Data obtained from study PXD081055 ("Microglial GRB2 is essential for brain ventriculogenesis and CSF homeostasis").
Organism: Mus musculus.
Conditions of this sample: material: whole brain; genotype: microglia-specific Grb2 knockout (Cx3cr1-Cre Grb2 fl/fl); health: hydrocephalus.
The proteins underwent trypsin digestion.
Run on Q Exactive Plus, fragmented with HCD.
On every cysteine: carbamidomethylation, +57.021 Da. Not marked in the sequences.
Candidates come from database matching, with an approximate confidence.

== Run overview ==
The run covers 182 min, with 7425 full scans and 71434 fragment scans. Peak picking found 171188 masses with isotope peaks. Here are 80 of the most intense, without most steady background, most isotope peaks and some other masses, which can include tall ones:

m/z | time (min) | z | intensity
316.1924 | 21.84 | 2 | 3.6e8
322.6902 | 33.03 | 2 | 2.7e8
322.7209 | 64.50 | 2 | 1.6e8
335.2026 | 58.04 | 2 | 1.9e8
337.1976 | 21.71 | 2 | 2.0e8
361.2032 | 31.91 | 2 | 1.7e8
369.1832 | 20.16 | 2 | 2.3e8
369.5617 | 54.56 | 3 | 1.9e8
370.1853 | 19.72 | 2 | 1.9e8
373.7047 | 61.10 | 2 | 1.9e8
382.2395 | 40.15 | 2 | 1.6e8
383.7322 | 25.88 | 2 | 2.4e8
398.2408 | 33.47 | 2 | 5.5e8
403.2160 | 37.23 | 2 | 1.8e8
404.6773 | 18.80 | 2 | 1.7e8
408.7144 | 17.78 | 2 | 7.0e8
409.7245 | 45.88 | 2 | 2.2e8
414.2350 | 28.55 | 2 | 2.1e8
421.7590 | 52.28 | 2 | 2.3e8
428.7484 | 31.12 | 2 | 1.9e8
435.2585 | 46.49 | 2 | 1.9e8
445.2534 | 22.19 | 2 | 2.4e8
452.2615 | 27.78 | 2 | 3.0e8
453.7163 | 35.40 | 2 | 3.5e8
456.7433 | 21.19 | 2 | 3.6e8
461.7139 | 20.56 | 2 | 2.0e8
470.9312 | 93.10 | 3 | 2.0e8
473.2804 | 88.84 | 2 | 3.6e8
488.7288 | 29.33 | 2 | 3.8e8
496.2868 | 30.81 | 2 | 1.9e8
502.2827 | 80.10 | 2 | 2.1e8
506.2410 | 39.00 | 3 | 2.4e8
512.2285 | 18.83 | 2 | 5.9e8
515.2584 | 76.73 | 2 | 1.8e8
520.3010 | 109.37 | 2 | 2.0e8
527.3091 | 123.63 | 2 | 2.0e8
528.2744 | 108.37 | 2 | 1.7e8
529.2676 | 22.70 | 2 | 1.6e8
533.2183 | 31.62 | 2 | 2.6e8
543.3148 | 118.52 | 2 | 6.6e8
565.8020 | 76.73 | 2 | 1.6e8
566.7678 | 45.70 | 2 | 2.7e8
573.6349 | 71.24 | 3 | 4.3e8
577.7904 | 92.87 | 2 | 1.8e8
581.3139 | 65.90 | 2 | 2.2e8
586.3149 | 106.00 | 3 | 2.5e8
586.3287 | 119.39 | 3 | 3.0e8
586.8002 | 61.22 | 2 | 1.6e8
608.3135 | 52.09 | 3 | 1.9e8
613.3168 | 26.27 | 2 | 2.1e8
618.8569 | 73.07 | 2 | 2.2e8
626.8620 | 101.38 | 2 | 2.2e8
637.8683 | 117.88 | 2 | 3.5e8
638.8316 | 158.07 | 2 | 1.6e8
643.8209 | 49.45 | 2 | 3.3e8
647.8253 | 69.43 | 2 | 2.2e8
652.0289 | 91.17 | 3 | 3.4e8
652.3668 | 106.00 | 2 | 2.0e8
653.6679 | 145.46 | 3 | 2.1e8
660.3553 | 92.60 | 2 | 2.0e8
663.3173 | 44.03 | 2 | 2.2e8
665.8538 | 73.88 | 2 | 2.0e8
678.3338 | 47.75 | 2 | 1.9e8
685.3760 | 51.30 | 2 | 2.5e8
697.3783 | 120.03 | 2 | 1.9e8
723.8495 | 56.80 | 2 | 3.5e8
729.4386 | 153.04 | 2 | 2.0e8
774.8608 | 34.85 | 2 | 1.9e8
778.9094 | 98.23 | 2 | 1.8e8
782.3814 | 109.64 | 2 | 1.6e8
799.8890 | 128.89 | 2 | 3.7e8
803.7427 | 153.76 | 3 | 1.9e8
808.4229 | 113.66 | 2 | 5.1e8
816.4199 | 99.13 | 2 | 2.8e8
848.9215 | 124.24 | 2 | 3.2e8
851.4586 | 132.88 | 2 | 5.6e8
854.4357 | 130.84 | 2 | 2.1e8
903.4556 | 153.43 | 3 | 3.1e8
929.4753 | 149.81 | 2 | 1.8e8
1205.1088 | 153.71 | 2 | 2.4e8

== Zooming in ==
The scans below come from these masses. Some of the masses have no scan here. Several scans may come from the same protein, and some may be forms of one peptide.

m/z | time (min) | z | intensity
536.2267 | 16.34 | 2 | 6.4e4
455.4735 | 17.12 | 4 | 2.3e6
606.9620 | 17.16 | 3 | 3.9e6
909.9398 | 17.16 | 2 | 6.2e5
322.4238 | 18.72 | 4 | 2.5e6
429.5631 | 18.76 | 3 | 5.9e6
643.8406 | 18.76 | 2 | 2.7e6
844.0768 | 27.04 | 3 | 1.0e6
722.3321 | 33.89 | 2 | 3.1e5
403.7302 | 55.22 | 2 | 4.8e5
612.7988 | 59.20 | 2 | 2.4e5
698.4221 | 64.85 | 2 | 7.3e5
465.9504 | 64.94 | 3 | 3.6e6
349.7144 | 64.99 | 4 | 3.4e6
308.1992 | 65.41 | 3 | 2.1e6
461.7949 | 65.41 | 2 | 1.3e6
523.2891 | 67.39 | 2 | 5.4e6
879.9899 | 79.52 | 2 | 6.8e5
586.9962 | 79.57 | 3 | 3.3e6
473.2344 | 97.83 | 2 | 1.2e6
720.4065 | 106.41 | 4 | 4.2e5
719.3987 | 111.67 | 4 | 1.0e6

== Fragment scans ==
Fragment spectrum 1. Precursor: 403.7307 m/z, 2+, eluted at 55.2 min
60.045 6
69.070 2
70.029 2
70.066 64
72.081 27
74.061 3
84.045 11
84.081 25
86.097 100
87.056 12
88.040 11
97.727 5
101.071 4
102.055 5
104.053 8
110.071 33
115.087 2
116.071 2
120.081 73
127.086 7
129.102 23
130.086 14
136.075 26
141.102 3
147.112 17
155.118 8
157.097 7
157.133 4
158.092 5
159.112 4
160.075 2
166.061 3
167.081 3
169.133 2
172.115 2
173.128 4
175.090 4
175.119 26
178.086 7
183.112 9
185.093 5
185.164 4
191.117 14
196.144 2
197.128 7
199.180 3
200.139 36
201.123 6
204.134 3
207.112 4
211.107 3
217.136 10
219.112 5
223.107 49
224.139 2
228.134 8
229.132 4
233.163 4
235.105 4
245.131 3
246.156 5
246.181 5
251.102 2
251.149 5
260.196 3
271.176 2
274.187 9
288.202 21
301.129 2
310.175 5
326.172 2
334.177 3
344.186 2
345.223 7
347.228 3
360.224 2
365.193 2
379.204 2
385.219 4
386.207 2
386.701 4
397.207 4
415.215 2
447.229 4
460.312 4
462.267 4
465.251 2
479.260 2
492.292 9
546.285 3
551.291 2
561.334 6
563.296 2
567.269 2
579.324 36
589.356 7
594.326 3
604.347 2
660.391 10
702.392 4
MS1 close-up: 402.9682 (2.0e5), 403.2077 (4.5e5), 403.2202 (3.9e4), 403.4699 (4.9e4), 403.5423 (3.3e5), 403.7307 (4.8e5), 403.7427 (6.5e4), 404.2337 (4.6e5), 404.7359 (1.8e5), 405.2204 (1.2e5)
Candidate: NLSFVAR
Confidence: confident, 98%
Annotation:
175.119  y(1)
246.156  y(2)
345.223  y(3)
492.292  y(4)
579.324  y(5)
228.134  b(2)
158.092  y(1)-NH3
229.132  y(2)-NH3
211.107  b(2)-NH3
87.056  a(1)
200.139  a(2)
334.177  int(SFV)
60.045  imm S
72.081  imm V
86.097  imm L/I
120.081  imm F

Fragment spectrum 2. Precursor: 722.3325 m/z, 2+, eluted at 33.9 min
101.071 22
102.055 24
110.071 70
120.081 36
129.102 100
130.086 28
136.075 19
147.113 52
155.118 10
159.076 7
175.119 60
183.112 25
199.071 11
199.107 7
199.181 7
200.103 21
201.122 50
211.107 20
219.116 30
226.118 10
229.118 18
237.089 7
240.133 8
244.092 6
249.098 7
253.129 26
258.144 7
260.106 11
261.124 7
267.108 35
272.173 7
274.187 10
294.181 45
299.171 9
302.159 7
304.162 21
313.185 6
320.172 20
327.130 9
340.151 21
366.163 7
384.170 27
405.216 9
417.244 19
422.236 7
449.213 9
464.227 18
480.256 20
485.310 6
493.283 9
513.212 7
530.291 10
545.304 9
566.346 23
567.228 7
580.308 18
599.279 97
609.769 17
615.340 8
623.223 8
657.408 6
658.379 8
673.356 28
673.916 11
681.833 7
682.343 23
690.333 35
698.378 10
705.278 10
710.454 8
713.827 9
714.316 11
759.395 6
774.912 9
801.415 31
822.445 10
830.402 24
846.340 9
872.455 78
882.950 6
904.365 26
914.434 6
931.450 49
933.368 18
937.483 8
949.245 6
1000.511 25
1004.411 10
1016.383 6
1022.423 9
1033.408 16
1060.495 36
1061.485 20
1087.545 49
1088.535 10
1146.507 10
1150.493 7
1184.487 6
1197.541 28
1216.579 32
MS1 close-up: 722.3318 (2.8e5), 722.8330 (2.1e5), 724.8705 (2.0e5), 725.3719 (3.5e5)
Candidate: M[Oxidation]VHETSYSAQFK
Confidence: confident, 99%
Annotation:
147.113  y(1)
294.181  y(2)
422.236  y(3)
580.308  y(5)
830.402  y(7)
931.450  y(8)
1060.495  y(9)
1197.541  y(10)
599.279  y(10)^2
384.170  b(3)
513.212  b(4)
1022.423  b(9)
129.102  y(1)-H2O
130.086  y(1)-NH3
405.216  y(3)-NH3
183.112  b(2)-CH4SO
320.172  b(3)-CH4SO
366.163  b(3)-H2O
449.213  b(4)-CH4SO
846.340  b(7)-H2O
933.368  b(8)-H2O
1004.411  b(9)-H2O
567.228  b(10)-NH3^2
219.116  a(2)
690.333  p-CH4SO^2
101.071  imm Q
102.055  imm E
110.071  imm H
120.081  imm F
136.075  imm Y

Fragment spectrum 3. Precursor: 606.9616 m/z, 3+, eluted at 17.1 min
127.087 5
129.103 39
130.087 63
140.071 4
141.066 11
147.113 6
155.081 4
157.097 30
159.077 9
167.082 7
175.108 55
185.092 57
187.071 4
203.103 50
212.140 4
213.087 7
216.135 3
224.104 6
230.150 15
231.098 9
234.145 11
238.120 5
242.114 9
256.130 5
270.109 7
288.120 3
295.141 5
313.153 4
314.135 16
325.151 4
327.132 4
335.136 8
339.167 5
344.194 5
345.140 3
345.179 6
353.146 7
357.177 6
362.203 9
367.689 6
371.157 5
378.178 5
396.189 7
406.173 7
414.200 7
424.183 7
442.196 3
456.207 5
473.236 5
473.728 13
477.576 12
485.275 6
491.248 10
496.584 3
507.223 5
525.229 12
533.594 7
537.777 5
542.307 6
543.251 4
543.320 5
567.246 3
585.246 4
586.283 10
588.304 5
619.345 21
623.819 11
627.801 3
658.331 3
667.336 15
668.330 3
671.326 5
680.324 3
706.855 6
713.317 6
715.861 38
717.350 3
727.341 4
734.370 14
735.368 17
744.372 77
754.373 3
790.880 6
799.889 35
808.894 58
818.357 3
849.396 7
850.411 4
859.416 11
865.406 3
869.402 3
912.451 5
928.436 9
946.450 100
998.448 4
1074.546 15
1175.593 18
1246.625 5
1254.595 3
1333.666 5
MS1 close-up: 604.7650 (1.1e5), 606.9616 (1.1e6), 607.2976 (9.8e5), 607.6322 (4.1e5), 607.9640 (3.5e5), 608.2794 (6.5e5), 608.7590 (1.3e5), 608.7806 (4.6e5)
Candidate: TTEGPSATKPDDKEQSK
Confidence: confident, 99%
Annotation:
147.113  y(1)
234.145  y(2)
362.203  y(3)
491.248  y(4)
619.345  y(5)
734.370  y(6)
367.689  y(6)^2
849.396  y(7)
946.450  y(8)
473.728  y(8)^2
1074.546  y(9)
537.777  y(9)^2
1175.593  y(10)
588.304  y(10)^2
1246.625  y(11)
623.819  y(11)^2
1333.666  y(12)
667.336  y(12)^2
715.861  y(13)^2
744.372  y(14)^2
496.584  y(14)^3
808.894  y(15)^2
859.416  y(16)^2
203.103  b(2)
129.103  y(1)-H2O
130.087  y(1)-NH3
216.135  y(2)-H2O
344.194  y(3)-H2O
345.179  y(3)-NH3
473.236  y(4)-H2O
928.436  y(8)-H2O
658.331  y(12)-H2O^2
706.855  y(13)-H2O^2
735.368  y(14)-H2O^2
799.889  y(15)-H2O^2
850.411  y(16)-H2O^2
185.092  b(2)-H2O
314.135  b(3)-H2O
371.157  b(4)-H2O
175.108  a(2)
127.087  int(GP-CO)
141.066  int(SA-H2O)
155.081  int(GP)
159.077  int(SA)
187.071  int(EG)
212.140  int(TK-H2O)
213.087  int(PD)
224.104  int(GPS-H2O)
230.150  int(TK)
231.098  int(TE)
238.120  int(PSA-H2O)
242.114  int(GPS)
256.130  int(PSA)
270.109  int(TEG-H2O)
288.120  int(TEG)
313.153  int(GPSA)
327.132  int(EQS-H2O)
345.140  int(EQS)
357.177  int(PSAT)
456.207  int(KPDD)
485.275  int(PSATK)
713.317  int(PDDKEQ)

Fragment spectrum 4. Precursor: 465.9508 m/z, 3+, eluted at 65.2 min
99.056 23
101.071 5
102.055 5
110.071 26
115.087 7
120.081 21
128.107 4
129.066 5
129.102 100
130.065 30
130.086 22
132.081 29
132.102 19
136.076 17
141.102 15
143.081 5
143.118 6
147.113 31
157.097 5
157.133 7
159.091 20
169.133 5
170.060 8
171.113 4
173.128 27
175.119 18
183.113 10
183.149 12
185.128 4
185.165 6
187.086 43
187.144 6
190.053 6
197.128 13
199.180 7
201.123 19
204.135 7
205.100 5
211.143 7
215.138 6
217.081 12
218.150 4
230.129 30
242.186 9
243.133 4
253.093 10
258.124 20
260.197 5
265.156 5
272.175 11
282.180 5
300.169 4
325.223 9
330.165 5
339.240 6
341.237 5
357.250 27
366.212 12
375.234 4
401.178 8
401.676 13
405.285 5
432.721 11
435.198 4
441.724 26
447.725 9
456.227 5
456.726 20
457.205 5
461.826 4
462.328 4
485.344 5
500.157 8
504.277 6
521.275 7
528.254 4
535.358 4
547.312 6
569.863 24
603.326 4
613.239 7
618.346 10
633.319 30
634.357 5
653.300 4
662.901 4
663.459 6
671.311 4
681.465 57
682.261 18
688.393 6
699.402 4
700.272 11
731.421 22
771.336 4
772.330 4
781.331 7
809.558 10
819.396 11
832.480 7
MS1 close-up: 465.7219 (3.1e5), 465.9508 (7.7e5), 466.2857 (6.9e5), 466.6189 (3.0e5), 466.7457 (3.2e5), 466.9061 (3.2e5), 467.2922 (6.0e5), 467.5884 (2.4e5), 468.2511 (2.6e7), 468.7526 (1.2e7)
Candidate: AWTDIKPVKPIK
Confidence: confident, 99%
Annotation:
147.113  y(1)
260.197  y(2)
357.250  y(3)
485.344  y(4)
681.465  y(6)
341.237  y(6)^2
809.558  y(7)
405.285  y(7)^2
461.826  y(8)^2
569.863  y(10)^2
662.901  y(11)^2
258.124  b(2)
129.102  y(1)-H2O
130.086  y(1)-NH3
242.186  y(2)-H2O
339.240  y(3)-H2O
230.129  a(2)
325.223  int(KPV)
330.165  int(TDI)
535.358  int(PVKPI)
159.091  imm W
462.328  y(8)^2 13C

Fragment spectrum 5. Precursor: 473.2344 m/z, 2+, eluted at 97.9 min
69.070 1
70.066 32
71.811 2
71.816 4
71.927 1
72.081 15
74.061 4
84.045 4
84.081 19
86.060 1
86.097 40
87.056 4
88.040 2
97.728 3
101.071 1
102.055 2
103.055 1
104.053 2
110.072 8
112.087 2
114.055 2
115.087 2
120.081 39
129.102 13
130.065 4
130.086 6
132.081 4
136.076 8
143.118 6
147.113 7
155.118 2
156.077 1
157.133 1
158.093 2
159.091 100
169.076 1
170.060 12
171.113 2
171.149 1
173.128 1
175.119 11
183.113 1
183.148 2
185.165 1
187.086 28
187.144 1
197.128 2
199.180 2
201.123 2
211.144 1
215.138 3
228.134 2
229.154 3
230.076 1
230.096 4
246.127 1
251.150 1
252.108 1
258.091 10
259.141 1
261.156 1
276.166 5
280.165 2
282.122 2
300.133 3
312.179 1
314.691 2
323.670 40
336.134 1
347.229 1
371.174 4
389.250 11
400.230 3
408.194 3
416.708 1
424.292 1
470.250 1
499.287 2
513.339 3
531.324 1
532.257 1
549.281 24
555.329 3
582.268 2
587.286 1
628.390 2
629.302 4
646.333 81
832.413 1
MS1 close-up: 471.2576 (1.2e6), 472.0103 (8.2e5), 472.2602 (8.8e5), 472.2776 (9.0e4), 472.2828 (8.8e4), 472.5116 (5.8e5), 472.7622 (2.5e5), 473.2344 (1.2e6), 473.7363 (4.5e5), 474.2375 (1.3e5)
Candidate: [Acetyl]-AWPCITR
Confidence: confident, 99%
Annotation:
175.119  y(1)
276.166  y(2)
389.250  y(3)
549.281  y(4)
646.333  y(5)
323.670  y(5)^2
832.413  y(6)
416.708  y(6)^2
114.055  b(1)
300.133  b(2)
158.093  y(1)-NH3
259.141  y(2)-NH3
532.257  y(4)-NH3
629.302  y(5)-NH3
408.194  y(6)-NH3^2
282.122  b(2)-H2O
86.060  a(1)
187.144  int(IT-CO)
197.128  int(IT-H2O)
215.138  int(IT)
230.096  int(PC-CO)
258.091  int(PC)
371.174  int(PCI)
70.066  imm P
74.061  imm T
86.097  imm L/I
112.087  imm R-NH3
159.091  imm W

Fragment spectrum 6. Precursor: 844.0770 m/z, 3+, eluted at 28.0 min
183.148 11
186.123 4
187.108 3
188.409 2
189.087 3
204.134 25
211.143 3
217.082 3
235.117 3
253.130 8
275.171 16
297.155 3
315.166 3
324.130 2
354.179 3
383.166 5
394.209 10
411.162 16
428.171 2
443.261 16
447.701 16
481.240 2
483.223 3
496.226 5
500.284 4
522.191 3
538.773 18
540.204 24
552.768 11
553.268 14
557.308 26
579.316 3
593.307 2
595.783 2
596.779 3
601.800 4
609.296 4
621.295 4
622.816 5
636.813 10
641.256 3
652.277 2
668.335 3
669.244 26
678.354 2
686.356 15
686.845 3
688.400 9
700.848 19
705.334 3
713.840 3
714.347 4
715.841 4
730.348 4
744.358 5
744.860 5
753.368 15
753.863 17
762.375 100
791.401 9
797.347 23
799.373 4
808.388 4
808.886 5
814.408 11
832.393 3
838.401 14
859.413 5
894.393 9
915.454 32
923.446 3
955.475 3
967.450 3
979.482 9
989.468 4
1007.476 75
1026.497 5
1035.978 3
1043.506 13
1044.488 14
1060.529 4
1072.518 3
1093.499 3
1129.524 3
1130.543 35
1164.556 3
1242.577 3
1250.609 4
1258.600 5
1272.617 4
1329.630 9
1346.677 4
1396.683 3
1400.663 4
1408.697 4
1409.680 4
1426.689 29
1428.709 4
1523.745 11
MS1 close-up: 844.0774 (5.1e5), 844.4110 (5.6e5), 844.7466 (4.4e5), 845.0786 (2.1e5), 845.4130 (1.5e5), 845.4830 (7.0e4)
Candidate: SEGHEEKPLPPAQSQTQEGGPAAGK
Confidence: confident, 99%
Annotation:
204.134  y(2)
275.171  y(3)
443.261  y(5)
500.284  y(6)
557.308  y(7)
814.408  y(9)
915.454  y(10)
1043.506  y(11)
1130.543  y(12)
1258.600  y(13)
1329.630  y(14)
1426.689  y(15)
713.840  y(15)^2
1523.745  y(16)
762.375  y(16)^2
1060.529  y(21)^2
217.082  b(2)
411.162  b(4)
540.204  b(5)
669.244  b(6)
797.347  b(7)
894.393  b(8)
447.701  b(8)^2
1007.476  b(9)
552.768  b(10)^2
1272.617  b(12)
636.813  b(12)^2
1400.663  b(13)
700.848  b(13)^2
744.358  b(14)^2
808.388  b(15)^2
1044.488  b(20)^2
186.123  y(2)-H2O
187.108  y(2)-NH3
668.335  y(8)-H2O
621.295  y(13)-NH3^2
1409.680  y(15)-NH3
705.334  y(15)-NH3^2
753.368  y(16)-H2O^2
753.863  y(16)-NH3^2
522.191  b(5)-H2O
989.468  b(9)-H2O
799.373  b(15)-H2O^2
1035.978  b(20)-NH3^2
189.087  a(2)
383.166  a(4)
979.482  a(9)
838.401  p-NH3^3
183.148  int(PL-CO)
211.143  int(PL)
297.155  int(PAQ)
324.130  int(EGH)
394.209  int(PPAQ)
481.240  int(PPAQS)
609.296  int(PPAQSQ)
553.268  b(10)^2 13C
714.347  y(15)^2 13C
744.860  b(14)^2 13C
808.886  b(15)^2 13C

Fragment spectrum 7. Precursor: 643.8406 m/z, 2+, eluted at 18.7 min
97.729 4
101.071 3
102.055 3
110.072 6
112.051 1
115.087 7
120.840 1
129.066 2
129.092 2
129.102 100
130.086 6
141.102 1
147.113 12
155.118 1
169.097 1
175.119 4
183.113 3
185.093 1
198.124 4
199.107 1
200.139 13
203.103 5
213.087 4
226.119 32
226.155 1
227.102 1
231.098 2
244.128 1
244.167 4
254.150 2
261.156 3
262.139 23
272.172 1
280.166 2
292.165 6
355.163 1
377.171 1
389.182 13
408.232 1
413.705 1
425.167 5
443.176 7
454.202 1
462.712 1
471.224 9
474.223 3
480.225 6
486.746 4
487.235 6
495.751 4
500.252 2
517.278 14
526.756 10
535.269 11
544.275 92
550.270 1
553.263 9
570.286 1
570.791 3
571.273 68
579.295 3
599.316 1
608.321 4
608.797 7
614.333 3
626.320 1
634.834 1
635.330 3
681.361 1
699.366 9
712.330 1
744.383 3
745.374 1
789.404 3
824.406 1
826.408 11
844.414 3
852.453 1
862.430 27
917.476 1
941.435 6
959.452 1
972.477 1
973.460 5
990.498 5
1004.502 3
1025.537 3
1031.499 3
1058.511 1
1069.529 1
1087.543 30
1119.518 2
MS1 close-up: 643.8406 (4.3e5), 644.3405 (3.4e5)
Candidate: AKPQYKPPDDK
Confidence: confident, 99%
Annotation:
147.113  y(1)
262.139  y(2)
377.171  y(3)
474.223  y(4)
571.273  y(5)
699.366  y(6)
862.430  y(7)
990.498  y(8)
495.751  y(8)^2
1087.543  y(9)
544.275  y(9)^2
608.321  y(10)^2
200.139  b(2)
1025.537  b(9)
570.791  b(10)^2
129.102  y(1)-H2O
130.086  y(1)-NH3
244.128  y(2)-H2O
553.263  y(5)-H2O
681.361  y(6)-H2O
844.414  y(7)-H2O
972.477  y(8)-H2O
973.460  y(8)-NH3
486.746  y(8)-H2O^2
487.235  y(8)-NH3^2
1069.529  y(9)-H2O
535.269  y(9)-H2O^2
599.316  y(10)-H2O^2
183.113  b(2)-NH3
280.166  b(3)-NH3
408.232  b(4)-NH3
634.834  p-H2O^2
635.330  p-NH3^2
185.093  int(PD-CO)
198.124  int(PQ-CO)
213.087  int(PD)
226.119  int(PQ)
226.155  int(KP)
292.165  int(YK)
389.182  int(PQY)
425.167  int(PPDD)
517.278  int(KPQY)
614.333  int(PQYKP)
101.071  imm Q

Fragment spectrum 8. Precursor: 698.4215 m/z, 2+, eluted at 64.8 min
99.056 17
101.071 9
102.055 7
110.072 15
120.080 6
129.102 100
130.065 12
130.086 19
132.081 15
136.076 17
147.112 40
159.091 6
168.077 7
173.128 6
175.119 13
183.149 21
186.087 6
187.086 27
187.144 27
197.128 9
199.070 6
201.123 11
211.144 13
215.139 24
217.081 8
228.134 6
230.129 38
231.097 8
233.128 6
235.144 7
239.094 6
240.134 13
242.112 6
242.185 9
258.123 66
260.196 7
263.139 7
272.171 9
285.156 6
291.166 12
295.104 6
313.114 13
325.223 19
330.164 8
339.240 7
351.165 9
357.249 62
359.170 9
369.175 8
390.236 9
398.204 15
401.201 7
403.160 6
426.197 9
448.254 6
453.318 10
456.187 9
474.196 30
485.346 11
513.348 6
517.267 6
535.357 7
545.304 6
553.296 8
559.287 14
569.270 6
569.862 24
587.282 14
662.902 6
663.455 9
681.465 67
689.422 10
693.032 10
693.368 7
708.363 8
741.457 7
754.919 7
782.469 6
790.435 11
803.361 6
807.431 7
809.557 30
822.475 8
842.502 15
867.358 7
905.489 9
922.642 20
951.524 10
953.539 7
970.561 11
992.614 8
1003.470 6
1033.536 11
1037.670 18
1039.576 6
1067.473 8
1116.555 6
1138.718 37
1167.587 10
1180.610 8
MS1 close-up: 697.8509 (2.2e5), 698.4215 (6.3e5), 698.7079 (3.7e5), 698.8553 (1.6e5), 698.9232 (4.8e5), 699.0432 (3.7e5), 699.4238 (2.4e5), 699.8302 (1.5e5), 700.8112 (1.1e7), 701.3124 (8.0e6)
Same neutral mass as scan 4, in a different charge state and at about the same time. Shared peaks include scan 4's y(1), y(2), y(3), y(4), y(6), y(7), y(10)^2 and y(11)^2.
Candidate: AWTDIKPVKPIK
Confidence: confident, 99%
Annotation:
147.112  y(1)
260.196  y(2)
357.249  y(3)
485.346  y(4)
681.465  y(6)
809.557  y(7)
922.642  y(8)
1037.670  y(9)
1138.718  y(10)
569.862  y(10)^2
662.902  y(11)^2
258.123  b(2)
359.170  b(3)
474.196  b(4)
587.282  b(5)
129.102  y(1)-H2O
130.086  y(1)-NH3
242.185  y(2)-H2O
339.240  y(3)-H2O
456.187  b(4)-H2O
569.270  b(5)-H2O
398.204  b(7)-NH3^2
230.129  a(2)
559.287  a(5)
689.422  p-H2O^2
183.149  int(PI-CO)
197.128  int(PV)
199.070  int(TD-H2O)
211.144  int(PI)
217.081  int(TD)
325.223  int(KPV)
330.164  int(TDI)
403.160  int(WTD)
453.318  int(KPVK)
535.357  int(PVKPI)
159.091  imm W

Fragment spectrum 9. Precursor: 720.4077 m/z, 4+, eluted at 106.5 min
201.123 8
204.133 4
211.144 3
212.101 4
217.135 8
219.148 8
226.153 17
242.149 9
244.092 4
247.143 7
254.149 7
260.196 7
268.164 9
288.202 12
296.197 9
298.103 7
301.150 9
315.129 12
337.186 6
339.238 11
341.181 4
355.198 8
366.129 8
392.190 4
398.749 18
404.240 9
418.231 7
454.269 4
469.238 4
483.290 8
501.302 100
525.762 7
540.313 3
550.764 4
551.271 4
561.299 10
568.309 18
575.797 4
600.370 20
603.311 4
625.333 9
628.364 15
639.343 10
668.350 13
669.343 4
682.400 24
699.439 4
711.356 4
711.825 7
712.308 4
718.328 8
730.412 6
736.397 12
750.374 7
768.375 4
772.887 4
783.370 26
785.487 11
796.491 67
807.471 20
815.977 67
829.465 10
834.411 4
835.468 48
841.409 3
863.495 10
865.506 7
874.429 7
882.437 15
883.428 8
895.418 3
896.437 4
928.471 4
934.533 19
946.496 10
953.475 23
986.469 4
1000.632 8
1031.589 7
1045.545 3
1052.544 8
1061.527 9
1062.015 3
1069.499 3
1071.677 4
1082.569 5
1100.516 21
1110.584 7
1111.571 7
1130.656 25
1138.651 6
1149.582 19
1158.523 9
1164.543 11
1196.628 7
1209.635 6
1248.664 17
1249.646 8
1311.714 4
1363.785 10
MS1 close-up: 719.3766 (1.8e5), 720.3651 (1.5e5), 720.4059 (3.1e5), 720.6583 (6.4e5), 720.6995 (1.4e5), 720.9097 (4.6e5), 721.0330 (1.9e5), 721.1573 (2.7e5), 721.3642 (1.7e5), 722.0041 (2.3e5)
Candidate: GQEPLKDQGPVVPGLPKDQVPVVPGSLK
Confidence: confident, 99%
Annotation:
260.196  y(2)
501.302  y(5)
600.370  y(6)
699.439  y(7)
796.491  y(8)
398.749  y(8)^2
1138.651  y(11)
1363.785  y(13)
682.400  y(13)^2
815.977  y(16)^2
865.506  y(17)^2
315.129  b(3)
896.437  b(8)
953.475  b(9)
525.762  b(10)^2
1149.582  b(11)
1248.664  b(12)
483.290  y(5)-H2O
242.149  y(5)-H2O^2
807.471  y(16)-NH3^2
298.103  b(3)-NH3
750.374  b(7)-H2O
201.123  int(SL)
211.144  int(PL)
226.153  int(PK)
244.092  int(DQ)
254.149  int(GPV)
268.164  int(PGL)
296.197  int(PVV)
339.238  int(PLK)
341.181  int(PKD)
355.198  int(PGSL)
469.238  int(PKDQ)
568.309  int(PKDQV)
639.343  int(PLKDQG)

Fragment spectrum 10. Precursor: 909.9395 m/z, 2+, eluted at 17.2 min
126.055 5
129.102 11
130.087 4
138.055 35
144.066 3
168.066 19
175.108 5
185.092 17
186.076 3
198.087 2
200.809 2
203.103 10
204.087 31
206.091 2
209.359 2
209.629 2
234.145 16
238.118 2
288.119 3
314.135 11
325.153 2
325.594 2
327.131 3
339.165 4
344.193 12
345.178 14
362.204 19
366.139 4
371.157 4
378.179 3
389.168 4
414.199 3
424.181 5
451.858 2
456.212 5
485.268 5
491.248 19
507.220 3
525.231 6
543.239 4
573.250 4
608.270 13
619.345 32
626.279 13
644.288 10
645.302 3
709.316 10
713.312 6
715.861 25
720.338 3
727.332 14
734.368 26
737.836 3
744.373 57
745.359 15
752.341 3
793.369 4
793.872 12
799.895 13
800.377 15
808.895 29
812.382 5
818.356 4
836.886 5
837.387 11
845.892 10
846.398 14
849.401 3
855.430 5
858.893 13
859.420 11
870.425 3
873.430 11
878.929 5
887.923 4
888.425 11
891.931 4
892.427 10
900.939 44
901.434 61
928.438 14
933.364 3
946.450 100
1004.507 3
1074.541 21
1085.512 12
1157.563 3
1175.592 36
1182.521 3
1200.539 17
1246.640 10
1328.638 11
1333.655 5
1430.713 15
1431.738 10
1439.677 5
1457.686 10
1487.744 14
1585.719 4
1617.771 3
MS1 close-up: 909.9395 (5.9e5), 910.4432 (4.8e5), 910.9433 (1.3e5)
The same neutral mass as scan 3, at another charge and at about the same time. Recurring here: scan 3's y(9), y(10), y(11), y(12), y(13)^2, y(14)^2, y(15)^2 and y(16)^2.
Candidate: TTEGPSATKPDDKEQSK
Confidence: confident, 99%
Annotation:
234.145  y(2)
362.204  y(3)
491.248  y(4)
619.345  y(5)
734.368  y(6)
849.401  y(7)
946.450  y(8)
1074.541  y(9)
1175.592  y(10)
1246.640  y(11)
1333.655  y(12)
1430.713  y(13)
715.861  y(13)^2
1487.744  y(14)
744.373  y(14)^2
808.895  y(15)^2
859.420  y(16)^2
203.103  b(2)
389.168  b(4)
573.250  b(6)
644.288  b(7)
873.430  b(9)
1085.512  b(11)
1200.539  b(12)
1328.638  b(13)
1457.686  b(14)
1585.719  b(15)
793.369  b(15)^2
836.886  b(16)^2
129.102  y(1)-H2O
130.087  y(1)-NH3
344.193  y(3)-H2O
345.178  y(3)-NH3
928.438  y(8)-H2O
799.895  y(15)-H2O^2
800.377  y(15)-NH3^2
185.092  b(2)-H2O
314.135  b(3)-H2O
371.157  b(4)-H2O
626.279  b(7)-H2O
727.332  b(8)-H2O
855.430  b(9)-H2O
1182.521  b(12)-H2O
1439.677  b(14)-H2O
720.338  b(14)-H2O^2
175.108  a(2)
900.939  p-H2O^2
901.434  p-NH3^2
288.119  int(TEG)
456.212  int(KPDD)
713.312  int(PDDKEQ)

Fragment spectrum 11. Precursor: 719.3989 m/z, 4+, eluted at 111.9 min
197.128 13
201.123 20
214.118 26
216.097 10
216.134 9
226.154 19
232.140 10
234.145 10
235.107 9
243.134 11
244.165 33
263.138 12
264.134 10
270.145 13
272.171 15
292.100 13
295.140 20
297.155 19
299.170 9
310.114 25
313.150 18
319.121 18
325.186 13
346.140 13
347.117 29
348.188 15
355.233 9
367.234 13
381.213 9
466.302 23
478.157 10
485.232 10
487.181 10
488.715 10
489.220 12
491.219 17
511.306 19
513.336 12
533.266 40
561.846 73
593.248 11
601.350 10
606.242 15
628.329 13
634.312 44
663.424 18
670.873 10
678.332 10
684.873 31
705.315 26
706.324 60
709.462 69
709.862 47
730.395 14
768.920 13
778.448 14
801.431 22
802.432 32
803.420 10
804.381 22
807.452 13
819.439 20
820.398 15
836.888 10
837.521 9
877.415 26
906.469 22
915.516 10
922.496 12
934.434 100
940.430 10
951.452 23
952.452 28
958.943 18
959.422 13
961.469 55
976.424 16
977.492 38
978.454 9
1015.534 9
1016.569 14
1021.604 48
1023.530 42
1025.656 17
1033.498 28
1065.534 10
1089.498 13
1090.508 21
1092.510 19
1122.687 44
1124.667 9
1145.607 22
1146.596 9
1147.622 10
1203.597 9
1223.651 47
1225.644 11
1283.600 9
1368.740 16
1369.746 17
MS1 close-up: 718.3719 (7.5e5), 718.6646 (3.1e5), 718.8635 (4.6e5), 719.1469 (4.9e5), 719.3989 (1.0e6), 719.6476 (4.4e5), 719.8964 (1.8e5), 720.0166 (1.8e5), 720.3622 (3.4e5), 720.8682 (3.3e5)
Candidate: GDHPWIPKPVQIPATSQPSQPVLGVPK via the M+1 peak
Confidence: fairly confident, 90%
Annotation:
244.165  y(2)
513.336  y(5)
709.462  y(7)
355.233  y(7)^2
837.521  y(8)
1021.604  y(10)
511.306  y(10)^2
310.114  b(3)
593.248  b(5)
706.324  b(6)
628.329  b(11)^2
1368.740  b(12)
684.873  b(12)^2
768.920  b(14)^2
819.439  b(15)^2
226.154  y(2)-H2O
292.100  b(3)-H2O
678.332  a(6)
1369.746  b(12) 13C

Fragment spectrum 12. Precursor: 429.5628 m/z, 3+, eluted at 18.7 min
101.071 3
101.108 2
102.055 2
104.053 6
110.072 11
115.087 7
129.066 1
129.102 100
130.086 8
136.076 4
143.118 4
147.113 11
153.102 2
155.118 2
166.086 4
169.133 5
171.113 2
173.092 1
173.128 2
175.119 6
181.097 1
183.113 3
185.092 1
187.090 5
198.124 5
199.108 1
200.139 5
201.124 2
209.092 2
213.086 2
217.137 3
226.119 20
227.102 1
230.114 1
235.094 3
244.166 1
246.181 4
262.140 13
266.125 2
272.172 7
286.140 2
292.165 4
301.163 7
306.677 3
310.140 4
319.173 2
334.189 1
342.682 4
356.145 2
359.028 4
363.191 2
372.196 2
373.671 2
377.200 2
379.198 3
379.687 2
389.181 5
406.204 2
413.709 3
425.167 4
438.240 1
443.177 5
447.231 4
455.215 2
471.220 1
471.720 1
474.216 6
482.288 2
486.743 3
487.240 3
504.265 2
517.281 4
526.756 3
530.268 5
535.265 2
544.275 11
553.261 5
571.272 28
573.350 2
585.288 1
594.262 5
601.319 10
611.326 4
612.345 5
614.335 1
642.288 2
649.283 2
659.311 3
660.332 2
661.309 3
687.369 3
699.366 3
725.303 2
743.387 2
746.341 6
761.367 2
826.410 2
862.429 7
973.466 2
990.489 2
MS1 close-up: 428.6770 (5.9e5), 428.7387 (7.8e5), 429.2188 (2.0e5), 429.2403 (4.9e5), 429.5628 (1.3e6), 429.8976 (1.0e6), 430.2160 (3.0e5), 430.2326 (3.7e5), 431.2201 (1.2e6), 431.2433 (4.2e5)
Same neutral mass as scan 7, in a different charge state and at about the same time. Recurring here: that scan's y(1), y(2), y(4), y(5), y(6), y(7), y(8) and y(9)^2.
Candidate: AKPQYKPPDDK
Confidence: confident, 99%
Annotation:
147.113  y(1)
262.140  y(2)
474.216  y(4)
571.272  y(5)
286.140  y(5)^2
699.366  y(6)
862.429  y(7)
990.489  y(8)
544.275  y(9)^2
200.139  b(2)
129.102  y(1)-H2O
130.086  y(1)-NH3
553.261  y(5)-H2O
973.466  y(8)-NH3
486.743  y(8)-H2O^2
535.265  y(9)-H2O^2
183.113  b(2)-NH3
504.265  b(9)-H2O^2
310.140  int(PPD)
389.181  int(PQY)
425.167  int(PPDD)
101.071  imm Q
101.108  imm K
136.076  imm Y
487.240  y(8)-H2O^2 13C

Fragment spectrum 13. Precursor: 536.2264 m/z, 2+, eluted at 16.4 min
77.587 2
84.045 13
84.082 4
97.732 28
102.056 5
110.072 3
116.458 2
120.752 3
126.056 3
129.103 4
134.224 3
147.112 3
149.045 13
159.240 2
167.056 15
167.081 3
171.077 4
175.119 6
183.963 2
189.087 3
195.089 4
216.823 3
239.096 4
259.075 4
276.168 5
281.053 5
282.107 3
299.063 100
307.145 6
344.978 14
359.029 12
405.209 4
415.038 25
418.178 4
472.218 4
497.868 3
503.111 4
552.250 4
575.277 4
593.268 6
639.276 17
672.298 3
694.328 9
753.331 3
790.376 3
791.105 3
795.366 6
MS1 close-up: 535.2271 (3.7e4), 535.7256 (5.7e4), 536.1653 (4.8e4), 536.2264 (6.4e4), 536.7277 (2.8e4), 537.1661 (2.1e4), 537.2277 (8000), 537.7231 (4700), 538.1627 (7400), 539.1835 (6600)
Candidate: EM[Oxidation]TTSAQCK
Confidence: fairly confident, 90%
Annotation:
147.112  y(1)
307.145  y(2)
593.268  y(5)
694.328  y(6)
795.366  y(7)
129.103  y(1)-H2O
418.178  y(3)-NH3
259.075  b(2)-H2O
102.056  a(1)
84.045  imm E-H2O
84.082  imm K-NH3

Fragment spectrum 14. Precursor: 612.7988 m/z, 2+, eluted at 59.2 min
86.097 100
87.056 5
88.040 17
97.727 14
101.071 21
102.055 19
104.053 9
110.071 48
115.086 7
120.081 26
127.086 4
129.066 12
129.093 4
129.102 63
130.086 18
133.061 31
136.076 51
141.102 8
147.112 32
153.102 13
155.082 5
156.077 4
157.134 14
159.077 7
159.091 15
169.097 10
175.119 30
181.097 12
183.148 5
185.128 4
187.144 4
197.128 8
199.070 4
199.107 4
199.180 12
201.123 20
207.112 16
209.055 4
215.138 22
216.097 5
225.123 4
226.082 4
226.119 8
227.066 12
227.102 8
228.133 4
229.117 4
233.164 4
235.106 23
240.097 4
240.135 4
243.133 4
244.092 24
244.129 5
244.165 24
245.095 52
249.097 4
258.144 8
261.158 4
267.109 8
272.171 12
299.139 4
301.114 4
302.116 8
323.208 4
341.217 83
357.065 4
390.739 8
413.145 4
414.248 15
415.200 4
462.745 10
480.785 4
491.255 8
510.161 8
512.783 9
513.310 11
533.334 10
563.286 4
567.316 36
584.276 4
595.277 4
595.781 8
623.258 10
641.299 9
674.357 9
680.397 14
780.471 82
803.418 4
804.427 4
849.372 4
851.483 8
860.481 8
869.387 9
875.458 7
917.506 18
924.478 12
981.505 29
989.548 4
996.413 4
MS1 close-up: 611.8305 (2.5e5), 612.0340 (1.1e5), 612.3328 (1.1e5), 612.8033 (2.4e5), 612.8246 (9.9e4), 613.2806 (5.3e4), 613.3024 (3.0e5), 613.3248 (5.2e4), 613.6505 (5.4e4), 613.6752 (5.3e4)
Candidate: DQGPM[Oxidation]LPEPPK
Confidence: confident, 99%
Annotation:
147.112  y(1)
244.165  y(2)
341.217  y(3)
567.316  y(5)
680.397  y(6)
924.478  y(8)
462.745  y(8)^2
981.505  y(9)
491.255  y(9)^2
244.092  b(2)
301.114  b(3)
129.102  y(1)-H2O
130.086  y(1)-NH3
323.208  y(3)-H2O
860.481  y(8)-CH4SO
917.506  y(9)-CH4SO
226.082  b(2)-H2O
227.066  b(2)-NH3
88.040  a(1)
216.097  a(2)
302.116  int(GPM[Oxidation])
415.200  int(GPM[Oxidation]L)
584.276  int(PM[Oxidation]LPE)
86.097  imm L/I
101.071  imm Q
102.055  imm E
104.053  imm M

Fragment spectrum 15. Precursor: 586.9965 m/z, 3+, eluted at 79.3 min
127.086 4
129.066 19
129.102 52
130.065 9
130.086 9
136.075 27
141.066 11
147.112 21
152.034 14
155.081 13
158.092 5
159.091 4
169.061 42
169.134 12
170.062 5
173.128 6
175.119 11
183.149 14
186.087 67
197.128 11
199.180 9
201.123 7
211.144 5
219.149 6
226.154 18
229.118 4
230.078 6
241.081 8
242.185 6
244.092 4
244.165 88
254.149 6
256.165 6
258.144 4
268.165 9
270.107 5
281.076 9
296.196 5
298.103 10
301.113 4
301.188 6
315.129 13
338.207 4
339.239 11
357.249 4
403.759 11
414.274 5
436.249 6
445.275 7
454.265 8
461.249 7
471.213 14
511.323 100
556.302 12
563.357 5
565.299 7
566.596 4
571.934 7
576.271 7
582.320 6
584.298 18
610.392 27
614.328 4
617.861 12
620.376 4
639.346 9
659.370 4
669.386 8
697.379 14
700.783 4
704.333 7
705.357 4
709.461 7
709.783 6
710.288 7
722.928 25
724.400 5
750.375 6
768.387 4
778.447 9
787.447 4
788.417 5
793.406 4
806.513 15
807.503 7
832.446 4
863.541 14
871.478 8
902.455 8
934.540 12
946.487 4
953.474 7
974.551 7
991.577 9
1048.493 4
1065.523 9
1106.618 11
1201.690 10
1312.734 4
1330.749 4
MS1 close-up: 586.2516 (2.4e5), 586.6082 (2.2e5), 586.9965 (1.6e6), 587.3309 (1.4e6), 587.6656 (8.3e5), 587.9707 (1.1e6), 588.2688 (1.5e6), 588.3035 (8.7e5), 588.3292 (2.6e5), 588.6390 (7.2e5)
Against scan 9, this peptide measures about 1119.63 Da lighter. Shared peaks include that scan's b(3) and b(9). Shifted by that mass, divided by the ion's charge: that scan's y(16)^2 to 256.165 (y(5)^2 here).
Candidate: GQEPLKDQGPVVPGLPK
Confidence: confident, 99%
Annotation:
147.112  y(1)
244.165  y(2)
357.249  y(3)
414.274  y(4)
511.323  y(5)
256.165  y(5)^2
610.392  y(6)
709.461  y(7)
806.513  y(8)
403.759  y(8)^2
863.541  y(9)
1106.618  y(11)
617.861  y(12)^2
722.928  y(14)^2
787.447  y(15)^2
186.087  b(2)
315.129  b(3)
768.387  b(7)
953.474  b(9)
129.102  y(1)-H2O
130.086  y(1)-NH3
226.154  y(2)-H2O
339.239  y(3)-H2O
778.447  y(15)-H2O^2
169.061  b(2)-NH3
298.103  b(3)-NH3
750.375  b(7)-H2O
158.092  a(2)
127.086  int(GP-CO)
155.081  int(GP)
169.134  int(PV-CO)
183.149  int(PL-CO)
197.128  int(PV)
211.144  int(PL)
242.185  int(LK)
244.092  int(DQ)
254.149  int(GPV)
268.165  int(PGL)
296.196  int(PVV)
301.113  int(DQG)
454.265  int(PLKD)
563.357  int(PVVPGL)
582.320  int(PLKDQ)
639.346  int(PLKDQG)
170.062  b(2)-NH3 13C

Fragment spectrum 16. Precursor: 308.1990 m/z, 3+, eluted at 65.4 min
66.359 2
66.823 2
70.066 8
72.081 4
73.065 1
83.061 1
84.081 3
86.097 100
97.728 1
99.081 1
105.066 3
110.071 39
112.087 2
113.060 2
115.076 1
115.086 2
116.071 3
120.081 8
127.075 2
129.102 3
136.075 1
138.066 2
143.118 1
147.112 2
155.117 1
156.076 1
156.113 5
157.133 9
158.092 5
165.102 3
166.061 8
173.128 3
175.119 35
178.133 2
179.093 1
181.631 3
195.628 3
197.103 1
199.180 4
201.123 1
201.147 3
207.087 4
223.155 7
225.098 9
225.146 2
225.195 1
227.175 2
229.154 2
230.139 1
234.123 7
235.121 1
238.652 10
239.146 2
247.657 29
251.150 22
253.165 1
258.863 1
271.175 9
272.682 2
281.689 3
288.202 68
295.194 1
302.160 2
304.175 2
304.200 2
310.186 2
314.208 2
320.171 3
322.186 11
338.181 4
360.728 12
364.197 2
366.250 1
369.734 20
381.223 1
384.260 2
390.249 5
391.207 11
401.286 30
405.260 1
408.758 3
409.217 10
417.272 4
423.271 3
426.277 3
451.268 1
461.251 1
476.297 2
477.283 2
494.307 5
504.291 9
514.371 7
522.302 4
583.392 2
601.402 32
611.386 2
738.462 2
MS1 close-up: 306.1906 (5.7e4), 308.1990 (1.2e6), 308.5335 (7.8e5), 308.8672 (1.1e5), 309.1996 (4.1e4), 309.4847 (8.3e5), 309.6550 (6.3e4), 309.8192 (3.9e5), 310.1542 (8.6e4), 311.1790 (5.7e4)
Candidate: ALHSLLLR
Confidence: confident, 99%
Annotation:
175.119  y(1)
288.202  y(2)
401.286  y(3)
201.147  y(3)^2
514.371  y(4)
601.402  y(5)
738.462  y(6)
369.734  y(6)^2
426.277  y(7)^2
322.186  b(3)
409.217  b(4)
522.302  b(5)
158.092  y(1)-NH3
271.175  y(2)-NH3
384.260  y(3)-NH3
583.392  y(5)-H2O
360.728  y(6)-H2O^2
417.272  y(7)-H2O^2
304.175  b(3)-H2O
391.207  b(4)-H2O
504.291  b(5)-H2O
157.133  a(2)
381.223  a(4)
494.307  a(5)
173.128  int(SL-CO)
197.103  int(HS-CO)
199.180  int(LL-CO)
201.123  int(SL)
207.087  int(HS-H2O)
223.155  int(LH-CO)
225.098  int(HS)
227.175  int(LL)
251.150  int(LH)
314.208  int(SLL)
320.171  int(LHS-H2O)
338.181  int(LHS)
451.268  int(LHSL)
86.097  imm L/I
110.071  imm H
112.087  imm R-NH3

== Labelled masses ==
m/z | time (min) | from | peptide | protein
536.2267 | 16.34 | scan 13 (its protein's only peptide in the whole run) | EM[Oxidation]TTSAQCK | Pcm1 (rests on one peptide)
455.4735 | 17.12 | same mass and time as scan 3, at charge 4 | TTEGPSATKPDDKEQSK | Map6
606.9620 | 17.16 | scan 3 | TTEGPSATKPDDKEQSK | Map6
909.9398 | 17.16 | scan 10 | TTEGPSATKPDDKEQSK | Map6
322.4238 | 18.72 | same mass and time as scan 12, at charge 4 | AKPQYKPPDDK | Map6
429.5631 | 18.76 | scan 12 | AKPQYKPPDDK | Map6
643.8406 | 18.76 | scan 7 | AKPQYKPPDDK | Map6
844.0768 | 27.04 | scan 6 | SEGHEEKPLPPAQSQTQEGGPAAGK | Map6
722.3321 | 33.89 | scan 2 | M[Oxidation]VHETSYSAQFK | Map6
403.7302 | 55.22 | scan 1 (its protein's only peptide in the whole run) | NLSFVAR | Tsc2 (or a close relative) (rests on one peptide)
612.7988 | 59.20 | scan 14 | DQGPM[Oxidation]LPEPPK | Map6
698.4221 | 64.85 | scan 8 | AWTDIKPVKPIK | Map6
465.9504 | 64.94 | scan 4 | AWTDIKPVKPIK | Map6
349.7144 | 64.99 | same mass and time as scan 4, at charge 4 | AWTDIKPVKPIK | Map6
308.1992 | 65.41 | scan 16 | ALHSLLLR | Pafah1b3
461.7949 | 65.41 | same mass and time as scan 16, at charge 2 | ALHSLLLR | Pafah1b3
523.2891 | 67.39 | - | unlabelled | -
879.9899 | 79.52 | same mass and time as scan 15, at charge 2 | GQEPLKDQGPVVPGLPK | Map6
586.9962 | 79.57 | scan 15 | GQEPLKDQGPVVPGLPK | Map6
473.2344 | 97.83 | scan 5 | [Acetyl]-AWPCITR | Map6
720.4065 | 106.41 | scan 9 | GQEPLKDQGPVVPGLPKDQVPVVPGSLK | Map6
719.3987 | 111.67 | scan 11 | GDHPWIPKPVQIPATSQPSQPVLGVPK via the M+1 peak | Map6

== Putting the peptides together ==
- Scans 2, 3, 4, 5, 6, 7, 8, 9, 10, 11, 12, 14 and 15: 10 peptides of Microtubule-associated protein 6 (Map6, Q7TSJ2). These scans cover residues 2-8, 167-193, 294-318, 436-470, 541-557, 602-629 and 819-829 of its 906 residues.